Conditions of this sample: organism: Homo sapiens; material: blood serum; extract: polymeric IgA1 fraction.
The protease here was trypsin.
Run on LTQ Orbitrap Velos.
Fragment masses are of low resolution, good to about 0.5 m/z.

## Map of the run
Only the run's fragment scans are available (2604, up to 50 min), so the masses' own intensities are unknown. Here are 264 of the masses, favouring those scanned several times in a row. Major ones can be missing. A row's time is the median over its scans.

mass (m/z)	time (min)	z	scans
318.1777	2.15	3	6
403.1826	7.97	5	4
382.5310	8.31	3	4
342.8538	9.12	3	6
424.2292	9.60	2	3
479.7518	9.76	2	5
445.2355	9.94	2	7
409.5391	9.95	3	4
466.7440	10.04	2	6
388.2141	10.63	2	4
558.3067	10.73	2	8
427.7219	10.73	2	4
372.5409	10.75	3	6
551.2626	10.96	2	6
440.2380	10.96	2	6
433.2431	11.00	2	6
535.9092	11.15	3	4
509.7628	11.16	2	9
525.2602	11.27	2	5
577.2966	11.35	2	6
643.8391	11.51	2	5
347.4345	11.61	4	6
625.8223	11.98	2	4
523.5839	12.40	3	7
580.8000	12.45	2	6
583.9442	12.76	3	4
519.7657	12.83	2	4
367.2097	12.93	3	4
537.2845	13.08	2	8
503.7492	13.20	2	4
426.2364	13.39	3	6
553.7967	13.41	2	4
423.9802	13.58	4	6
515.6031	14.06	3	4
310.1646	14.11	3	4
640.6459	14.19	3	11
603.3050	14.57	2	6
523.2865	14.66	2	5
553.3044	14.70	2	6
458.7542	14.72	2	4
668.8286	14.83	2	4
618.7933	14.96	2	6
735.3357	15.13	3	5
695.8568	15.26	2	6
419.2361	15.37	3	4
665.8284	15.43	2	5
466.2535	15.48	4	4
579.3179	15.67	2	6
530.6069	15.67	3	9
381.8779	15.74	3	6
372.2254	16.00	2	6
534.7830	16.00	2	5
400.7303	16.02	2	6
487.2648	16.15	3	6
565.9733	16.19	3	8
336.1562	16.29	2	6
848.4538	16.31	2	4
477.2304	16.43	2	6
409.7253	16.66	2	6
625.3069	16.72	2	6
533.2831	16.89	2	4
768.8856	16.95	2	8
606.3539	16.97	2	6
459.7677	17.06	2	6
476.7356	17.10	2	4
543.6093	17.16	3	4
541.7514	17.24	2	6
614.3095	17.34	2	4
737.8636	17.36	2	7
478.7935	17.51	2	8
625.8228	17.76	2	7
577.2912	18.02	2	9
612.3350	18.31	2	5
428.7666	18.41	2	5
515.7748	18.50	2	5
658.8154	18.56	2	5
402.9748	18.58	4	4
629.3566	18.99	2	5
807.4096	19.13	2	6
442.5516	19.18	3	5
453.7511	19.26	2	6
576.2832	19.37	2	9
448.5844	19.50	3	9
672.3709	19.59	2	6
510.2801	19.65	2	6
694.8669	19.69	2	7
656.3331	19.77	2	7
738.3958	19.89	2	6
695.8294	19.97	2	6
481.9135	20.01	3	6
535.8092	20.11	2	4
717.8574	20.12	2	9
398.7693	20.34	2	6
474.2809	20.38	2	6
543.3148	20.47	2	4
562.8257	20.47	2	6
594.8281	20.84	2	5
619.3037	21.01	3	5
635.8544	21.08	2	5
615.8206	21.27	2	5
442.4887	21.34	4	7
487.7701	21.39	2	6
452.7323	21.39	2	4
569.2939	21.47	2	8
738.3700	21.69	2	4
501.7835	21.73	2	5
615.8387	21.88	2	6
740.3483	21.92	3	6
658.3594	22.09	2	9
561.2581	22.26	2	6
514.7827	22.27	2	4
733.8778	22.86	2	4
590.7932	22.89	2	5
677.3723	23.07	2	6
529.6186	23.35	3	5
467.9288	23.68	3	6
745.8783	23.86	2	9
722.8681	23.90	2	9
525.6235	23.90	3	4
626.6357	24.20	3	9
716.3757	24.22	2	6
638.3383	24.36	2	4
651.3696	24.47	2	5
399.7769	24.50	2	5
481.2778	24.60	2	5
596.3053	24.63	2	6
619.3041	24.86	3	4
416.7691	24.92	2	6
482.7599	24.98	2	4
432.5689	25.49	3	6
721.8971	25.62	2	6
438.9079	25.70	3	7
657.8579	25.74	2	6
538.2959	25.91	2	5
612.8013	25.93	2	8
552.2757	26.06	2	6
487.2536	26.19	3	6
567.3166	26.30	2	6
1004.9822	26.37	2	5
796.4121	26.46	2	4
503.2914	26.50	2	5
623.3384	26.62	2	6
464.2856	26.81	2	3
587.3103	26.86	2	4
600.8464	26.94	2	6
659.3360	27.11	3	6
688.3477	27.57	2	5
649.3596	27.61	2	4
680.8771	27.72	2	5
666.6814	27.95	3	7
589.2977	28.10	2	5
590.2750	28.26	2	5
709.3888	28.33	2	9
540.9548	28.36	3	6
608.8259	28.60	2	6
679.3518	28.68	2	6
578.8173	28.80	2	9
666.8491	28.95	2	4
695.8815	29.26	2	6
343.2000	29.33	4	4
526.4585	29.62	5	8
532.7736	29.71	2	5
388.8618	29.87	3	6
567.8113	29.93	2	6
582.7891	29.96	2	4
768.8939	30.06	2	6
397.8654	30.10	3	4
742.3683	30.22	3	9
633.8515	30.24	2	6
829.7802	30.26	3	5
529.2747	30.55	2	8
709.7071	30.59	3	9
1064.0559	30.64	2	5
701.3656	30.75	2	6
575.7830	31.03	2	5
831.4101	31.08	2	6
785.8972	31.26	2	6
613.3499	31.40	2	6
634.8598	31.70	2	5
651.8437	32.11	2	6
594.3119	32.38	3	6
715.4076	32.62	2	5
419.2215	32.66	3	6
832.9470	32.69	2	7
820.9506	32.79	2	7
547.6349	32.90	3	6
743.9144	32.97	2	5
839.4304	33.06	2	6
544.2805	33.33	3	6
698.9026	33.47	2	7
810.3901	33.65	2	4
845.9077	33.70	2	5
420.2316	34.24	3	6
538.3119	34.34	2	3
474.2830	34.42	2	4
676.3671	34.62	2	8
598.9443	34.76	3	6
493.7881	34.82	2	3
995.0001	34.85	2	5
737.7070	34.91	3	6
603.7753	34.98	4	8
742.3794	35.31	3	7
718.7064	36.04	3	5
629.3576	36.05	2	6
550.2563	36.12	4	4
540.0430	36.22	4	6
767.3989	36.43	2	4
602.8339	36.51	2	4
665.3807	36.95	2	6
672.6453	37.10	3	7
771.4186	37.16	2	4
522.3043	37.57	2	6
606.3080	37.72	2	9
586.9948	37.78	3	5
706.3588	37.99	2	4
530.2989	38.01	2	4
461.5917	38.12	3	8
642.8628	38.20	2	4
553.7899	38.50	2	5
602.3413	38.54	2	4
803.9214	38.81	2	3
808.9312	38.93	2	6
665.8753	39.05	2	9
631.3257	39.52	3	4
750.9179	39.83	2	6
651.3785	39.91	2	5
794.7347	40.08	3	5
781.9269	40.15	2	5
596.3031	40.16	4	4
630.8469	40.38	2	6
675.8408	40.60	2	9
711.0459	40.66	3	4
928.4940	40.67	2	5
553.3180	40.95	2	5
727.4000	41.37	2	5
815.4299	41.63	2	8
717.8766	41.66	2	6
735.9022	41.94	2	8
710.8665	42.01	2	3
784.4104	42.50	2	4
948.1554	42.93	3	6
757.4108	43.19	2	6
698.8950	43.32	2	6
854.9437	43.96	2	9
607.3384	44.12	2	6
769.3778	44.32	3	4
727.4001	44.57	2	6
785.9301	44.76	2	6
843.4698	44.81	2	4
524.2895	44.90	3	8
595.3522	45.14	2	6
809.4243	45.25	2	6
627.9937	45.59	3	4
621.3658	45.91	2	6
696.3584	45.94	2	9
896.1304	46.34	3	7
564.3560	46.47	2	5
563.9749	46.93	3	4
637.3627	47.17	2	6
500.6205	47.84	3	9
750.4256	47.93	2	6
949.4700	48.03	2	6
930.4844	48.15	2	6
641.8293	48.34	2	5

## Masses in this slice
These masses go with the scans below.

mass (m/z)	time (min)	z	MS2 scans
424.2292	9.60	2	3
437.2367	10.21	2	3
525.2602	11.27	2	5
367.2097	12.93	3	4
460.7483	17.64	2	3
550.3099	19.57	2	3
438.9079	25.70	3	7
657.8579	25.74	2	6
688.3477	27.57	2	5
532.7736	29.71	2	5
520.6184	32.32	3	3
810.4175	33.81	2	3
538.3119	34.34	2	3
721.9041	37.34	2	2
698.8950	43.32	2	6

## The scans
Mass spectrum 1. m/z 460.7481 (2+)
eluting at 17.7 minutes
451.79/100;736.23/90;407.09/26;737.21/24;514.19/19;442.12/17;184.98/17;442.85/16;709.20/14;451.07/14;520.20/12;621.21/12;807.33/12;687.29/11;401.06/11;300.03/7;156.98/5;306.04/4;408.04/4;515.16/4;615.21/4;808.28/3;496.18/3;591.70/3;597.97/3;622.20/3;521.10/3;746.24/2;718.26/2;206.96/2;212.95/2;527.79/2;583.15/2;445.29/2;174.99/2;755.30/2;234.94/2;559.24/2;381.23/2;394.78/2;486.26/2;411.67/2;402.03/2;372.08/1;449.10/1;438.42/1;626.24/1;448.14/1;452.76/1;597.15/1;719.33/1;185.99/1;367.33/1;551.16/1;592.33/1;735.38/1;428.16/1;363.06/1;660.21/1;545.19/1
Ion assignments: y2 (306.04), y3 (407.09), y4 (520.20), y5 (621.21), y6 (736.23), y7 (807.33), b2 (184.98), b3 (300.03), b4 (401.06), b5 (514.19), b6 (615.21), b7 (746.24), b5-H2O (496.18), precursor-H2O^2+ (451.79), b4 isotope (402.03), y3 isotope (408.04), b5 isotope (515.16), y4 isotope (521.10), y5 isotope (622.20), y6 isotope (737.21), y7 isotope (808.28)
Putative peptide: IADTLTMR
How sure: 0.99

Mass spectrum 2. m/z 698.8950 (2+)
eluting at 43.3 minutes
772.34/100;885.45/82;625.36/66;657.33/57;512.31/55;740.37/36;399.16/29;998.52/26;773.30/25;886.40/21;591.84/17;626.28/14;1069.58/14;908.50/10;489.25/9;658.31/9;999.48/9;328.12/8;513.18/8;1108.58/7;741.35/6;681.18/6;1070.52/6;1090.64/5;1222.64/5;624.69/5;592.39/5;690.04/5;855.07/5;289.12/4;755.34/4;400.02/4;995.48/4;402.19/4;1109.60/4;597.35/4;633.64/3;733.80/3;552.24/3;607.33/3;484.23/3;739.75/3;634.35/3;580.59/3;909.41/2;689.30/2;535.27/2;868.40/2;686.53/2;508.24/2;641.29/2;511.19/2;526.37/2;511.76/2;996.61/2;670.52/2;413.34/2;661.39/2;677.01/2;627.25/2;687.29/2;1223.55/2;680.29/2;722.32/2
Ion assignments: y2 (289.12), y3 (402.19), y4 (489.25), y6 (657.33), y7 (772.34), y8 (885.45), y9 (998.52), y10 (1069.58), y10^2+ (535.27), y11^2+ (591.84), b3 (328.12), b4 (399.16), b5 (512.31), b6 (625.36), b7 (740.37), b9 (908.50), b10 (995.48), b11 (1108.58), b12 (1222.64), y7-NH3 (755.34), y8-NH3 (868.40), b6-H2O (607.33), b11-H2O (1090.64), a5 (484.23), a6 (597.35), precursor-H2O^2+ (690.04), b4 isotope (400.02), b5 isotope (513.18), b6 isotope (626.28), y6 isotope (658.31), b7 isotope (741.35), y7 isotope (773.30), y8 isotope (886.40), b9 isotope (909.41), b10 isotope (996.61), y9 isotope (999.48), y10 isotope (1070.52), b11 isotope (1109.60), b12 isotope (1223.55)
Putative peptide: DVIAILDPASLNR
How sure: 0.99

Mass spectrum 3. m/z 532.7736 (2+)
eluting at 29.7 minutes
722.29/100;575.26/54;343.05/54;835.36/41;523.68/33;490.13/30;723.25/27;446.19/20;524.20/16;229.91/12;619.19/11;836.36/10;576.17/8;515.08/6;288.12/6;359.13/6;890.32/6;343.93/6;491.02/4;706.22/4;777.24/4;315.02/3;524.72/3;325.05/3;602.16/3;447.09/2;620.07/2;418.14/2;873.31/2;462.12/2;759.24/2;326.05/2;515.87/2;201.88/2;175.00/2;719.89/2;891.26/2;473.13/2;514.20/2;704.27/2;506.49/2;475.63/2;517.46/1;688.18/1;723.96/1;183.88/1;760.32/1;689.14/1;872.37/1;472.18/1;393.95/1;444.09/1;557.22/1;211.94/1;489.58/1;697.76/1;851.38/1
Ion assignments: y2 (288.12), y3 (359.13), y4 (446.19), y5 (575.26), y6 (722.29), y7 (835.36), y7^2+ (418.14), b2 (229.91), b3 (343.05), b4 (490.13), b5 (619.19), b6 (706.22), b7 (777.24), b8 (890.32), b3-H2O (325.05), b5-NH3 (602.16), b8-NH3 (873.31), a3 (315.02), a4 (462.12), precursor-H2O^2+ (523.68), y4 isotope (447.09), b4 isotope (491.02), y5 isotope (576.17), b5 isotope (620.07), y6 isotope (723.25), y7 isotope (836.36), b8 isotope (891.26)
Putative peptide: NDLFESALR
How sure: 0.99

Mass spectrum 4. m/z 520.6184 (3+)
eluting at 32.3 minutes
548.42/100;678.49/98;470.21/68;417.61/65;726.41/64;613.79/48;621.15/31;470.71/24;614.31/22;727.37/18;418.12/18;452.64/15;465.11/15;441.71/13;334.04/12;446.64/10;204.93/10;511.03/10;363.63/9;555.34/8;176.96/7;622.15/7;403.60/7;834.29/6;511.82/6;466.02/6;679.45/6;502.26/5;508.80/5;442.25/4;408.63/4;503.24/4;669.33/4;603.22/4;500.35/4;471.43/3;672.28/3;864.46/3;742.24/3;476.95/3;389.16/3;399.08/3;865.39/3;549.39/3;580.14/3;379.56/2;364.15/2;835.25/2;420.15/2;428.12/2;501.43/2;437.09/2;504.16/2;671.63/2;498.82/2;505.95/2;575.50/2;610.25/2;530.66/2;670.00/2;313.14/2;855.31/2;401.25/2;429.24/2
Ion assignments: y4 (500.35), y6 (726.41), y6^2+ (363.63), y7^2+ (441.71), y8^2+ (470.21), y10^2+ (548.42), y11^2+ (613.79), y12^2+ (678.49), y12^3+ (452.64), b2 (204.93), b3 (334.04), b4 (465.11), b6 (621.15), b8 (834.29), b8^2+ (417.61), y7-H2O (864.46), b6-H2O (603.22), a2 (176.96), b4 isotope (466.02), b6 isotope (622.15), y6 isotope (727.37), b8 isotope (835.25)
Putative peptide: GFEMGVGRPEVIIR
How sure: 0.99

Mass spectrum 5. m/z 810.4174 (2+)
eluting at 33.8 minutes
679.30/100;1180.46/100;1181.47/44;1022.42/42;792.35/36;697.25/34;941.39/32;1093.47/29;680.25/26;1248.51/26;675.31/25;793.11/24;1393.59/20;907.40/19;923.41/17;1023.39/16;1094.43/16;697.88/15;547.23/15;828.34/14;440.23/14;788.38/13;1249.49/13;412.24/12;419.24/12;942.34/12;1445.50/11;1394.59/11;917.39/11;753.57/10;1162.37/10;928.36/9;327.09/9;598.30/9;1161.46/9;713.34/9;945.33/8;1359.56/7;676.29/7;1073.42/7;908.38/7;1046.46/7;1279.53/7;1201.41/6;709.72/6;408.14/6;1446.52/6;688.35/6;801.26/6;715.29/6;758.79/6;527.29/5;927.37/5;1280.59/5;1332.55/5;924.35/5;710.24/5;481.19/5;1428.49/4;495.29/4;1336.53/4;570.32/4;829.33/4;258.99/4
Ion assignments: y4 (408.14), y5 (495.29), y7 (679.30), y8 (792.35), y9 (907.40), y10 (1022.42), y11 (1093.47), y11^2+ (547.23), y12 (1180.46), y13 (1279.53), y14 (1336.53), y15 (1393.59), y15^2+ (697.25), b5 (440.23), b6 (527.29), b7 (598.30), b8 (713.34), b9 (828.34), b10 (941.39), b14 (1359.56), y15-H2O^2+ (688.35), b10-H2O (923.41), a5 (412.24), a7 (570.32), precursor-H2O^2+ (801.26), y7 isotope (680.25), b9 isotope (829.33), y9 isotope (908.38), b10-H2O isotope (924.35), b10 isotope (942.34), y10 isotope (1023.39), y11 isotope (1094.43), y12 isotope (1181.47), y13 isotope (1280.59), y15 isotope (1394.59)
Putative peptide: LIGGVSADDLPSSFGGK
How sure: 0.99

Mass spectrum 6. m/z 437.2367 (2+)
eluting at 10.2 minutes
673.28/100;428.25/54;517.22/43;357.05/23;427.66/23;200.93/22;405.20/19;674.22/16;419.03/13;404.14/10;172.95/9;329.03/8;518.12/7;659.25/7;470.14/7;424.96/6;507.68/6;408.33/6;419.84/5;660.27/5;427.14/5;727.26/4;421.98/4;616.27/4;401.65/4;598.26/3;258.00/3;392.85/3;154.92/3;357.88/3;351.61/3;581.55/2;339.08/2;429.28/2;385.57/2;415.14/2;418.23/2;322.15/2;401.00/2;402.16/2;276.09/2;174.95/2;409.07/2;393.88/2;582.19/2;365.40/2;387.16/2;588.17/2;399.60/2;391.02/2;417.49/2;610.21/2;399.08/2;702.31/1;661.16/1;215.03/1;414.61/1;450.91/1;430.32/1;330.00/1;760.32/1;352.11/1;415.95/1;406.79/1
Ion assignments: y2 (276.09), y3 (404.14), y4 (517.22), y5 (616.27), y6 (673.28), y7^2+ (401.65), b2 (200.93), b4 (357.05), b5 (470.14), b7 (727.26), b4-H2O (339.08), a2 (172.95), precursor-H2O^2+ (428.25), b4 isotope (357.88), y4 isotope (518.12), y6 isotope (674.22)
Putative peptide: AEGVIQEK
How sure: 0.99

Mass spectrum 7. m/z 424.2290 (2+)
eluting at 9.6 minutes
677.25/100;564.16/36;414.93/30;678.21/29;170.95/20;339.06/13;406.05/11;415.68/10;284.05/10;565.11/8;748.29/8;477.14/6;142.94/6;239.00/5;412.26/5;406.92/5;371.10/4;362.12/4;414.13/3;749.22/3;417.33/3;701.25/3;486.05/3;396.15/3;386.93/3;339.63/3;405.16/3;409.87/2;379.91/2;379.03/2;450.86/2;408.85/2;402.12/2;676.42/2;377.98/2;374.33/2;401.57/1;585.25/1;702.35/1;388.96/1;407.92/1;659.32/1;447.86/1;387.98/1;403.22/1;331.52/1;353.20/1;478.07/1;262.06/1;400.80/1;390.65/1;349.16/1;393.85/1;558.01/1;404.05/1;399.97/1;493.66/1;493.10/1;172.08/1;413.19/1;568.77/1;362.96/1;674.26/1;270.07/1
Ion assignments: y3 (362.12), y4 (477.14), y4^2+ (239.00), y5 (564.16), y6 (677.25), y6^2+ (339.06), y7 (748.29), b2 (170.95), b3 (284.05), b4 (371.10), b5 (486.05), b7 (701.25), a2 (142.94), precursor-H2O^2+ (414.93), y3 isotope (362.96), y4 isotope (478.07), y5 isotope (565.11), y6 isotope (678.21), b7 isotope (702.35), y7 isotope (749.22)
Putative peptide: VAISDSQK
How sure: 0.99

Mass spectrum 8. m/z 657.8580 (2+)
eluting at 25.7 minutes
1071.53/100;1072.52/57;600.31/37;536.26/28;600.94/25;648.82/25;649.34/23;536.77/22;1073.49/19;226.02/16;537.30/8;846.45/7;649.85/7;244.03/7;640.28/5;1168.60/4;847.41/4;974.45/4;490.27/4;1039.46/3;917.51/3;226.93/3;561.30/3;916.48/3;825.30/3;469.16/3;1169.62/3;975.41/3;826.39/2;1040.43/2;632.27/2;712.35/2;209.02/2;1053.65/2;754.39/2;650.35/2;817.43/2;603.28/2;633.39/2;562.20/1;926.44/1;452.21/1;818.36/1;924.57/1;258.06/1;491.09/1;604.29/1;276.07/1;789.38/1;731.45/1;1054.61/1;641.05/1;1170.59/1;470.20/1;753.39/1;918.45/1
Ion assignments: no assignments
Putative peptide: unknown

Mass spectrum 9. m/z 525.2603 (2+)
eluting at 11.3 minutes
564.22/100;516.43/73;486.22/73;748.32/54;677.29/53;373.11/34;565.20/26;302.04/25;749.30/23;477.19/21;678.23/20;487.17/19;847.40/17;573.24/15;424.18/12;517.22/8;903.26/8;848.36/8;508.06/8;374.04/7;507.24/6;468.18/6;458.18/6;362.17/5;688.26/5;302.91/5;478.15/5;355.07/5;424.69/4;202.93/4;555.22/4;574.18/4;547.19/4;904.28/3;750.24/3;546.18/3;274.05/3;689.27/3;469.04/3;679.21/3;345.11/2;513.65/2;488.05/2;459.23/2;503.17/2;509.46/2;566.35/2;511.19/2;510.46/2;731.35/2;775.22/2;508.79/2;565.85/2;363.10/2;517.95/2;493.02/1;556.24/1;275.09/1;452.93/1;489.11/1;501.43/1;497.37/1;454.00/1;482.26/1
Against scan 7, this peptide measures about 202.06 Da heavier. Recurring here: scan 7's y3, y4, y5, y6 and y7. Shifted by that mass: that scan's b2 to 373.11 (b4 here), b3 to 486.22 (b5 here), b4 to 573.24 (b6 here), b5 to 688.26 (b7 here), b7 to 903.26 (b9 here).
Ion assignments: y3 (362.17), y4 (477.19), y5 (564.22), y6 (677.29), y7 (748.32), y8 (847.40), y8^2+ (424.18), b2 (202.93), b3 (302.04), b4 (373.11), b5 (486.22), b6 (573.24), b7 (688.26), b9 (903.26), y5-H2O (546.18), y5-NH3 (547.19), b4-H2O (355.07), b5-H2O (468.18), b6-H2O (555.22), a3 (274.05), a5 (458.18), precursor-H2O^2+ (516.43), y3 isotope (363.10), b4 isotope (374.04), b5-H2O isotope (469.04), y4 isotope (478.15), b5 isotope (487.17), b6-H2O isotope (556.24), y5 isotope (565.20), b6 isotope (574.18), y6 isotope (678.23), b7 isotope (689.27), y7 isotope (749.30), y8 isotope (848.36), b9 isotope (904.28)
Putative peptide: SDVAISDSQK
How sure: 0.99

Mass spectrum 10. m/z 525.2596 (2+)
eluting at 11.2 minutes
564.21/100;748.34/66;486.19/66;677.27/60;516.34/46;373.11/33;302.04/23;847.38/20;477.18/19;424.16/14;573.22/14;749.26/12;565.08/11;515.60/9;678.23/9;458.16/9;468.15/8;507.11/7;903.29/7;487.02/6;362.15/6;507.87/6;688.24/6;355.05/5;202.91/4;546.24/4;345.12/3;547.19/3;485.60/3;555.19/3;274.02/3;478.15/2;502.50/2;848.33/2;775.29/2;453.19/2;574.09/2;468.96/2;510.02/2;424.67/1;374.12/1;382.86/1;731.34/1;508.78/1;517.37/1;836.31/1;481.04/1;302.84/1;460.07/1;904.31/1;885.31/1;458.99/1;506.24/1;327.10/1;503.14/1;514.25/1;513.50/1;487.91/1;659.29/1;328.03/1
Same precursor as scan 9 and at about the same time. Recurring here: scan 9's b9, y3, y4, y5, y6, y7, y8 and y8^2+.
Ion assignments: y3 (362.15), y4 (477.18), y5 (564.21), y6 (677.27), y7 (748.34), y8 (847.38), y8^2+ (424.16), b2 (202.91), b3 (302.04), b4 (373.11), b5 (486.19), b6 (573.22), b7 (688.24), b9 (903.29), y5-H2O (546.24), b4-H2O (355.05), b5-H2O (468.15), b6-H2O (555.19), a5 (458.16), precursor-H2O^2+ (516.34), b4 isotope (374.12), b5-H2O isotope (468.96), y4 isotope (478.15), b5 isotope (487.02), y5 isotope (565.08), b6 isotope (574.09), y6 isotope (678.23), y7 isotope (749.26), y8 isotope (848.33), b9 isotope (904.31)
Putative peptide: SDVAISDSQK
How sure: 0.99

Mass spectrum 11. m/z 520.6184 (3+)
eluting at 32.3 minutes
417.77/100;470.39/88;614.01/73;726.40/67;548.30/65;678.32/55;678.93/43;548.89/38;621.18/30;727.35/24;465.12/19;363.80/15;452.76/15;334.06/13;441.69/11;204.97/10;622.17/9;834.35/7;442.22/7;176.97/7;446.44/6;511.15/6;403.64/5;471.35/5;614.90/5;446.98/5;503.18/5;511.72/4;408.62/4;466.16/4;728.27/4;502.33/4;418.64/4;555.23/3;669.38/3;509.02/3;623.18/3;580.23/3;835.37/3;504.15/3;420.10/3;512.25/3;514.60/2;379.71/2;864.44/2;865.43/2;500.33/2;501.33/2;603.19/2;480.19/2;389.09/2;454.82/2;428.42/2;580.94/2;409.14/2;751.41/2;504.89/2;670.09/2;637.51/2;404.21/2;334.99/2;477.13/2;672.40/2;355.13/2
Same precursor as scan 4 and at about the same time. The peaks in common include scan 4's y4, y6, y6^2+, y7^2+, y8^2+, y10^2+, y11^2+ and y12^3+.
Ion assignments: y4 (500.33), y6 (726.40), y6^2+ (363.80), y7^2+ (441.69), y8^2+ (470.39), y10^2+ (548.30), y11^2+ (614.01), y12^3+ (452.76), b2 (204.97), b3 (334.06), b4 (465.12), b6 (621.18), b8 (834.35), b8^2+ (417.77), b11^2+ (580.23), b6-H2O (603.19), y12^2+ or b7 (678.32), b6 isotope (622.17), y6 isotope (727.35), b8 isotope (835.37)
Putative peptide: GFEMGVGRPEVIIR
How sure: 0.99

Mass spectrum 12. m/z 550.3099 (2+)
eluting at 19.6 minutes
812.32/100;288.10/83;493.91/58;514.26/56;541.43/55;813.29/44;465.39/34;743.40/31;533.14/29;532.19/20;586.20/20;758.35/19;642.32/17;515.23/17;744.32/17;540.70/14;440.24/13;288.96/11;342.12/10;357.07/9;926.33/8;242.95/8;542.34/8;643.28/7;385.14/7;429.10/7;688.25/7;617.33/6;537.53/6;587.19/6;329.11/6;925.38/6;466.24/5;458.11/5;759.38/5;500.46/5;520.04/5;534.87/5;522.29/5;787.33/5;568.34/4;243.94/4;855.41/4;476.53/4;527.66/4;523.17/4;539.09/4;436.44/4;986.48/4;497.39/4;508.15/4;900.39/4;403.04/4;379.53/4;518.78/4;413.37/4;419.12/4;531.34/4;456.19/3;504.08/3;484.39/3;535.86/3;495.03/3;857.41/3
Ion assignments: y2 (288.10), y3 (403.04), y4 (532.19), y5 (688.25), y7^2+ (465.39), y8 (986.48), y8^2+ (493.91), b5 (568.34), b7 (812.32), b8 (925.38), y3-H2O (385.14), precursor-H2O^2+ (541.43), b7 isotope (813.29)
Putative peptide: LGQLREDLR
How sure: 0.75

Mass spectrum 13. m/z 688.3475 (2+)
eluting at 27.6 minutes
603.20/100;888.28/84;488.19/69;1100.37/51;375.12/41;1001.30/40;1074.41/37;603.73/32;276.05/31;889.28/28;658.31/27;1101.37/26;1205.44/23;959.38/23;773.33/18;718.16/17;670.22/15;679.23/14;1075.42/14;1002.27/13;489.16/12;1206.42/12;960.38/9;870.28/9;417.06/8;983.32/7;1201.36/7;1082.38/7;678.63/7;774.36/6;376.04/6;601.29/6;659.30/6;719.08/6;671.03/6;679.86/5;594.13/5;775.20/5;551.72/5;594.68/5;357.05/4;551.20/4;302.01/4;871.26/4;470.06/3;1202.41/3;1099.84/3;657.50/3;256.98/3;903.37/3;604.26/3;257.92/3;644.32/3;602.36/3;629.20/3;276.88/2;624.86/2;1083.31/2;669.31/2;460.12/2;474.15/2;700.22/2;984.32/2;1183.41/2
Ion assignments: y2 (276.05), y3 (375.12), y4 (488.19), y5 (601.29), y6 (658.31), y7 (773.33), y9 (959.38), y10 (1074.41), y11 (1205.44), y11^2+ (603.73), b3 (302.01), b4 (417.06), b7 (718.16), b8 (775.20), b10 (1001.30), b11 (1100.37), b12 (1201.36), y3-H2O (357.05), b5-H2O (470.06), b7-H2O (700.22), b9-H2O (870.28), b10-H2O (983.32), b11-H2O (1082.38), b12-H2O (1183.41), a5 (460.12), y8 or b9 (888.28), precursor-H2O^2+ (679.23), y3 isotope (376.04), y4 isotope (489.16), y5 isotope (602.36), y6 isotope (659.30), b7 isotope (719.08), y7 isotope (774.36), b9-H2O isotope (871.26), y9 isotope (960.38), b10-H2O isotope (984.32), b10 isotope (1002.27), y10 isotope (1075.42), b11-H2O isotope (1083.31), b11 isotope (1101.37), b12 isotope (1202.41), y11 isotope (1206.42)
Putative peptide: AVMDADDGLLVTR
How sure: 0.99

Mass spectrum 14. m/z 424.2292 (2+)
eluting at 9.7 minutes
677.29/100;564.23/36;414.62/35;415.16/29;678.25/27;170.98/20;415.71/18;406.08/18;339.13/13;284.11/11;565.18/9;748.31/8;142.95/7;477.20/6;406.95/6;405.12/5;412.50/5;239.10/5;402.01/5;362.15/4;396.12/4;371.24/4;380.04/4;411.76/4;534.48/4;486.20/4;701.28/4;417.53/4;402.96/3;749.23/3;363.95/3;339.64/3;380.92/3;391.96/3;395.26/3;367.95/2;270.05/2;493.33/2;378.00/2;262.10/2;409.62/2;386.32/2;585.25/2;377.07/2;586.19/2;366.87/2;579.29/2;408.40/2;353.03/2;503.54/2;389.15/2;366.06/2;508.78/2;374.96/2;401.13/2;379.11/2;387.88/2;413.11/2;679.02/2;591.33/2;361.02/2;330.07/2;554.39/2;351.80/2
The same precursor as scan 7 and at about the same time. Shared peaks include scan 7's b7, y3, y4, y4^2+, y5, y6, y6^2+ and y7.
Ion assignments: y3 (362.15), y4 (477.20), y4^2+ (239.10), y5 (564.23), y6 (677.29), y6^2+ (339.13), y7 (748.31), b2 (170.98), b3 (284.11), b4 (371.24), b5 (486.20), b7 (701.28), precursor-H2O^2+ (415.16), y5 isotope (565.18), y6 isotope (678.25), y7 isotope (749.23)
Putative peptide: VAISDSQK
How sure: 0.99

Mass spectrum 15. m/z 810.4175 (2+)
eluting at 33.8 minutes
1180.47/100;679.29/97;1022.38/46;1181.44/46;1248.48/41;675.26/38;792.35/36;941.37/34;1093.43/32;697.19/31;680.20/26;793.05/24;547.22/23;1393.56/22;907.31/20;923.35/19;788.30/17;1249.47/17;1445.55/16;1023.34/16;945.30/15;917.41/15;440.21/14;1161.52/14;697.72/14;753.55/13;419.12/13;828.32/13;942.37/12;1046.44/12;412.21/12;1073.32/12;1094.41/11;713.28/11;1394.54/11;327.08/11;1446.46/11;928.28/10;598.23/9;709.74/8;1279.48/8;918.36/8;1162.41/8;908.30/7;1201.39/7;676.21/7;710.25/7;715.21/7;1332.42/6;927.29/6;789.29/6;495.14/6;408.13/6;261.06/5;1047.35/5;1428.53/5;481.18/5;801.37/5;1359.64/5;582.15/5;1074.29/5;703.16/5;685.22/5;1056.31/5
The same precursor as scan 5 and at about the same time. Shared peaks include that scan's y9, y10, y11, y11^2+, y12, y13, y15 and y15^2+.
Ion assignments: y3 (261.06), y4 (408.13), y5 (495.14), y6 (582.15), y7 (679.29), y8 (792.35), y9 (907.31), y10 (1022.38), y11 (1093.43), y11^2+ (547.22), y12 (1180.47), y13 (1279.48), y15 (1393.56), y15^2+ (697.19), b5 (440.21), b7 (598.23), b8 (713.28), b9 (828.32), b10 (941.37), b14 (1359.64), b10-H2O (923.35), a5 (412.21), a8 (685.22), precursor-H2O^2+ (801.37), y7 isotope (680.20), y9 isotope (908.30), b10 isotope (942.37), y10 isotope (1023.34), y11 isotope (1094.41), y12 isotope (1181.44), y15 isotope (1394.54)
Putative peptide: LIGGVSADDLPSSFGGK
How sure: 0.99

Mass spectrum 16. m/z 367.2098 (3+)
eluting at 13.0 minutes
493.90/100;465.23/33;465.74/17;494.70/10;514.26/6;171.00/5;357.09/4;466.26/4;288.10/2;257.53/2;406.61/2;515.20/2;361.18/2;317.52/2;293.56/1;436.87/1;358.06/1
Ion assignments: y10^2+ (465.23), y11^2+ (493.90), b2 (171.00), b6 (514.26), b6^2+ (257.53)
Putative peptide: IGTGNAAVVAAR
How sure: 0.45

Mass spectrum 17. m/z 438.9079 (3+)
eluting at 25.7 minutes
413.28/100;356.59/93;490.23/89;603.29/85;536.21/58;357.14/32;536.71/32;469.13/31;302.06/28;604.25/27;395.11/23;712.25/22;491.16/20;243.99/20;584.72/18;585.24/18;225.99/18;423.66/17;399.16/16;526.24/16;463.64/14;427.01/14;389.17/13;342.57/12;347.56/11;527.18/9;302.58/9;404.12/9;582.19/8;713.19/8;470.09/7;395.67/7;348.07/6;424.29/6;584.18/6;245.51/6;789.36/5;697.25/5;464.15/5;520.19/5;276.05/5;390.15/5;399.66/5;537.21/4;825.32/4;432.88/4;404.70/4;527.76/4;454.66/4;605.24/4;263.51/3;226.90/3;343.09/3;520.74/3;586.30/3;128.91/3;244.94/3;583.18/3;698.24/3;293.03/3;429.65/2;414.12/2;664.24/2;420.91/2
Ion assignments: y3 (389.17), y4 (490.23), y5 (603.29), y5^2+ (302.06), y7^2+ (395.11), b3 (399.16), b6 (712.25), b6^2+ (356.59), b7 (825.32), b7^2+ (413.28), b8^2+ (463.64), b6-H2O^2+ (347.56), b7-H2O^2+ (404.12), y3 isotope (390.15), y4 isotope (491.16), y5 isotope (604.25), b6 isotope (713.19)
Putative peptide: ERLQNALTDVR
How sure: 0.90

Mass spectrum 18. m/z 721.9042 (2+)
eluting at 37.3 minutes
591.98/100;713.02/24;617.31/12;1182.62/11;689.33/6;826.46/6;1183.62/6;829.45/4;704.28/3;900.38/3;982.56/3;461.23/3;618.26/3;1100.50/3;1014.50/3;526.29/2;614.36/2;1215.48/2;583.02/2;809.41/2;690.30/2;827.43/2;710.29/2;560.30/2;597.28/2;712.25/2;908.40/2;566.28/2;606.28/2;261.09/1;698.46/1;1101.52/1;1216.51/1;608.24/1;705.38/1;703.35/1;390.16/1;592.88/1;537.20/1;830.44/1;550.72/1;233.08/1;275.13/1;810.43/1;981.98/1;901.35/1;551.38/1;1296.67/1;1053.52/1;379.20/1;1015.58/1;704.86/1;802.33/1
Ion assignments: y3 (275.13), y4 (390.16), y5 (461.23), y6 (560.30), y7 (617.31), y9 (829.45), y10 (900.38), y11 (1014.50), y13 (1182.62), y13^2+ (591.98), b6 (614.36), b8 (826.46), b10 (982.56), b14 (1296.67), b5-NH3 (526.29), b7-NH3 (710.29), b8-NH3 (809.41), precursor-H2O^2+ (713.02), y7 isotope (618.26), b8-NH3 isotope (810.43), b8 isotope (827.43), y9 isotope (830.44), y10 isotope (901.35), y11 isotope (1015.58), y13 isotope (1183.62)
Putative peptide: FLPANALVGVADGAK
How sure: 0.99

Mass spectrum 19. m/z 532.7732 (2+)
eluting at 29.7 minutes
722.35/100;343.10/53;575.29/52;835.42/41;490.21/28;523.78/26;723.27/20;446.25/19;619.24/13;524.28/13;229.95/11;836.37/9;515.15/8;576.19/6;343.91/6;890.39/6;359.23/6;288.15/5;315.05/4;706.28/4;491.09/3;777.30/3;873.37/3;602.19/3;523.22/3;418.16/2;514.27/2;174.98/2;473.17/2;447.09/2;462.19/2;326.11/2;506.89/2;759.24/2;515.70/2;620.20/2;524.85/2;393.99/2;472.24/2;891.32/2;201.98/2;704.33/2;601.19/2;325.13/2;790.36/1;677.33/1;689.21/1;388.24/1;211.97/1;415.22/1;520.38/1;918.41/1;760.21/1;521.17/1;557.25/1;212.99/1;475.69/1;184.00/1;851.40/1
The same precursor as scan 3 and at about the same time. Recurring here: scan 3's b8, y2, y3, y4, y5, y6, y7 and y7^2+.
Ion assignments: y1 (174.98), y2 (288.15), y3 (359.23), y4 (446.25), y5 (575.29), y6 (722.35), y7 (835.42), y7^2+ (418.16), b2 (229.95), b3 (343.10), b4 (490.21), b5 (619.24), b6 (706.28), b7 (777.30), b8 (890.39), b4-NH3 (473.17), b5-NH3 (602.19), b8-NH3 (873.37), a3 (315.05), a4 (462.19), precursor-H2O^2+ (523.78), y4 isotope (447.09), b4 isotope (491.09), y5 isotope (576.19), b5 isotope (620.20), y6 isotope (723.27), y7 isotope (836.37), b8 isotope (891.32)
Putative peptide: NDLFESALR
How sure: 0.99

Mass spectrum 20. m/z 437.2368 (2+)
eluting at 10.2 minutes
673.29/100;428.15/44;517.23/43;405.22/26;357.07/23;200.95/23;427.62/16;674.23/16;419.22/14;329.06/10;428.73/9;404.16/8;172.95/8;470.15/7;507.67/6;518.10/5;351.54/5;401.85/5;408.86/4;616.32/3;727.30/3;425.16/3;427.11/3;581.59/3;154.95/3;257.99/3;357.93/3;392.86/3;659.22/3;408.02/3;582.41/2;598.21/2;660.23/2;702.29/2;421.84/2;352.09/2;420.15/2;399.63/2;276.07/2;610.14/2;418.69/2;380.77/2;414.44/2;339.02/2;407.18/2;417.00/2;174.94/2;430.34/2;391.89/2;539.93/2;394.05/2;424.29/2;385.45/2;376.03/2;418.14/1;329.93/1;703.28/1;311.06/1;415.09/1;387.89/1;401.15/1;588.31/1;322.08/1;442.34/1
Same precursor as scan 6 and at about the same time. Shared peaks include that scan's b4, b5, b7, y2, y3, y4, y5 and y6.
Ion assignments: y2 (276.07), y3 (404.16), y4 (517.23), y5 (616.32), y6 (673.29), b2 (200.95), b3 (257.99), b4 (357.07), b5 (470.15), b6 (598.21), b7 (727.30), a2 (172.95), a4 (329.06), precursor-H2O^2+ (428.15), b4 isotope (357.93), y4 isotope (518.10), y6 isotope (674.23)
Putative peptide: AEGVIQEK
How sure: 0.99

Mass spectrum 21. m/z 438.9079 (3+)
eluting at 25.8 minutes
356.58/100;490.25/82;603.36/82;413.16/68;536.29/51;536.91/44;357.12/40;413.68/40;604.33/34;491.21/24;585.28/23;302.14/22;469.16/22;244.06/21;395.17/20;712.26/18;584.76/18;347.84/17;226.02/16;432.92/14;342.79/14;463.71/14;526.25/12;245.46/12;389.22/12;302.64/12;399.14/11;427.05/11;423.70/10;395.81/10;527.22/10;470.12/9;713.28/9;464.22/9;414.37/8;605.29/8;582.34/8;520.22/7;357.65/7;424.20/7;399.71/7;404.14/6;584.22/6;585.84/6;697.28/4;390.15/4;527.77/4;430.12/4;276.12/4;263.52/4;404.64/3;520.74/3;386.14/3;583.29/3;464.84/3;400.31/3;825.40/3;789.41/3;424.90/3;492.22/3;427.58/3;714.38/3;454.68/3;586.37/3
Same precursor as scan 17 and at about the same time. Recurring here: that scan's b7, b7^2+, b8^2+, y3, y4, y5, y5^2+ and y7^2+.
Ion assignments: y3 (389.22), y4 (490.25), y5 (603.36), y5^2+ (302.14), y7^2+ (395.17), b3 (399.14), b6 (712.26), b6^2+ (356.58), b7 (825.40), b7^2+ (413.16), b8^2+ (463.71), b6-H2O^2+ (347.84), precursor-H2O^3+ (432.92), y3 isotope (390.15), y4 isotope (491.21), y5 isotope (604.33), b6 isotope (713.28)
Putative peptide: ERLQNALTDVR
How sure: 0.85

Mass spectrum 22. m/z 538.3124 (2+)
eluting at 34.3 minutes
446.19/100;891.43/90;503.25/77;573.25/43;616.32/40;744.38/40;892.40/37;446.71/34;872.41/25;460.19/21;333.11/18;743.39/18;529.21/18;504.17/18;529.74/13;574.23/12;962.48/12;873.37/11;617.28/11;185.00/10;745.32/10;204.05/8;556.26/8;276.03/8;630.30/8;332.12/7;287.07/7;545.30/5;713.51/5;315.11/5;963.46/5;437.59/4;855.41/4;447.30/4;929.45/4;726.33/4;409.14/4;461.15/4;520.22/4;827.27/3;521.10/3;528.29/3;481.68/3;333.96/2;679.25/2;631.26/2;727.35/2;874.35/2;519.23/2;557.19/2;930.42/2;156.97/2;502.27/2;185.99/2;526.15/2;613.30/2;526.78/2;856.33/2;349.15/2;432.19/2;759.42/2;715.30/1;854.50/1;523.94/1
Ion assignments: y2 (204.05), y3 (333.11), y4 (446.19), y5 (503.25), y6 (616.32), y7 (744.38), y8 (891.43), y8^2+ (446.71), y9 (962.48), y9^2+ (481.68), b2 (185.00), b3 (332.12), b4 (460.19), b5 (573.25), b6 (630.30), b7 (743.39), b8 (872.41), b9 (929.45), b5-NH3 (556.26), b6-NH3 (613.30), b8-NH3 (855.41), a5 (545.30), precursor-H2O^2+ (529.21), b4 isotope (461.15), y5 isotope (504.17), b5-NH3 isotope (557.19), b5 isotope (574.23), y6 isotope (617.28), b6 isotope (631.26), y7 isotope (745.32), b8-NH3 isotope (856.33), y8 isotope (892.40), b9 isotope (930.42), y9 isotope (963.46)
Putative peptide: LAFQLGLEGK
How sure: 0.99

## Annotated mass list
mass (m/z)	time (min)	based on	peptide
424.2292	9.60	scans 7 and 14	VAISDSQK
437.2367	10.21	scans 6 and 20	AEGVIQEK
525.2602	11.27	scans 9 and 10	SDVAISDSQK
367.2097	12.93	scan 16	IGTGNAAVVAAR (only a guess)
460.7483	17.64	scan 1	IADTLTMR
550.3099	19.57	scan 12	LGQLREDLR (uncertain)
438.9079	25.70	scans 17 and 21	ERLQNALTDVR
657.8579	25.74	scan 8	unknown
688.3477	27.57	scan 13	AVMDADDGLLVTR
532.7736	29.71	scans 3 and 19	NDLFESALR
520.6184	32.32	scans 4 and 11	GFEMGVGRPEVIIR
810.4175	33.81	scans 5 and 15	LIGGVSADDLPSSFGGK
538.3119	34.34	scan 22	LAFQLGLEGK
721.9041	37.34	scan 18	FLPANALVGVADGAK
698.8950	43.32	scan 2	DVIAILDPASLNR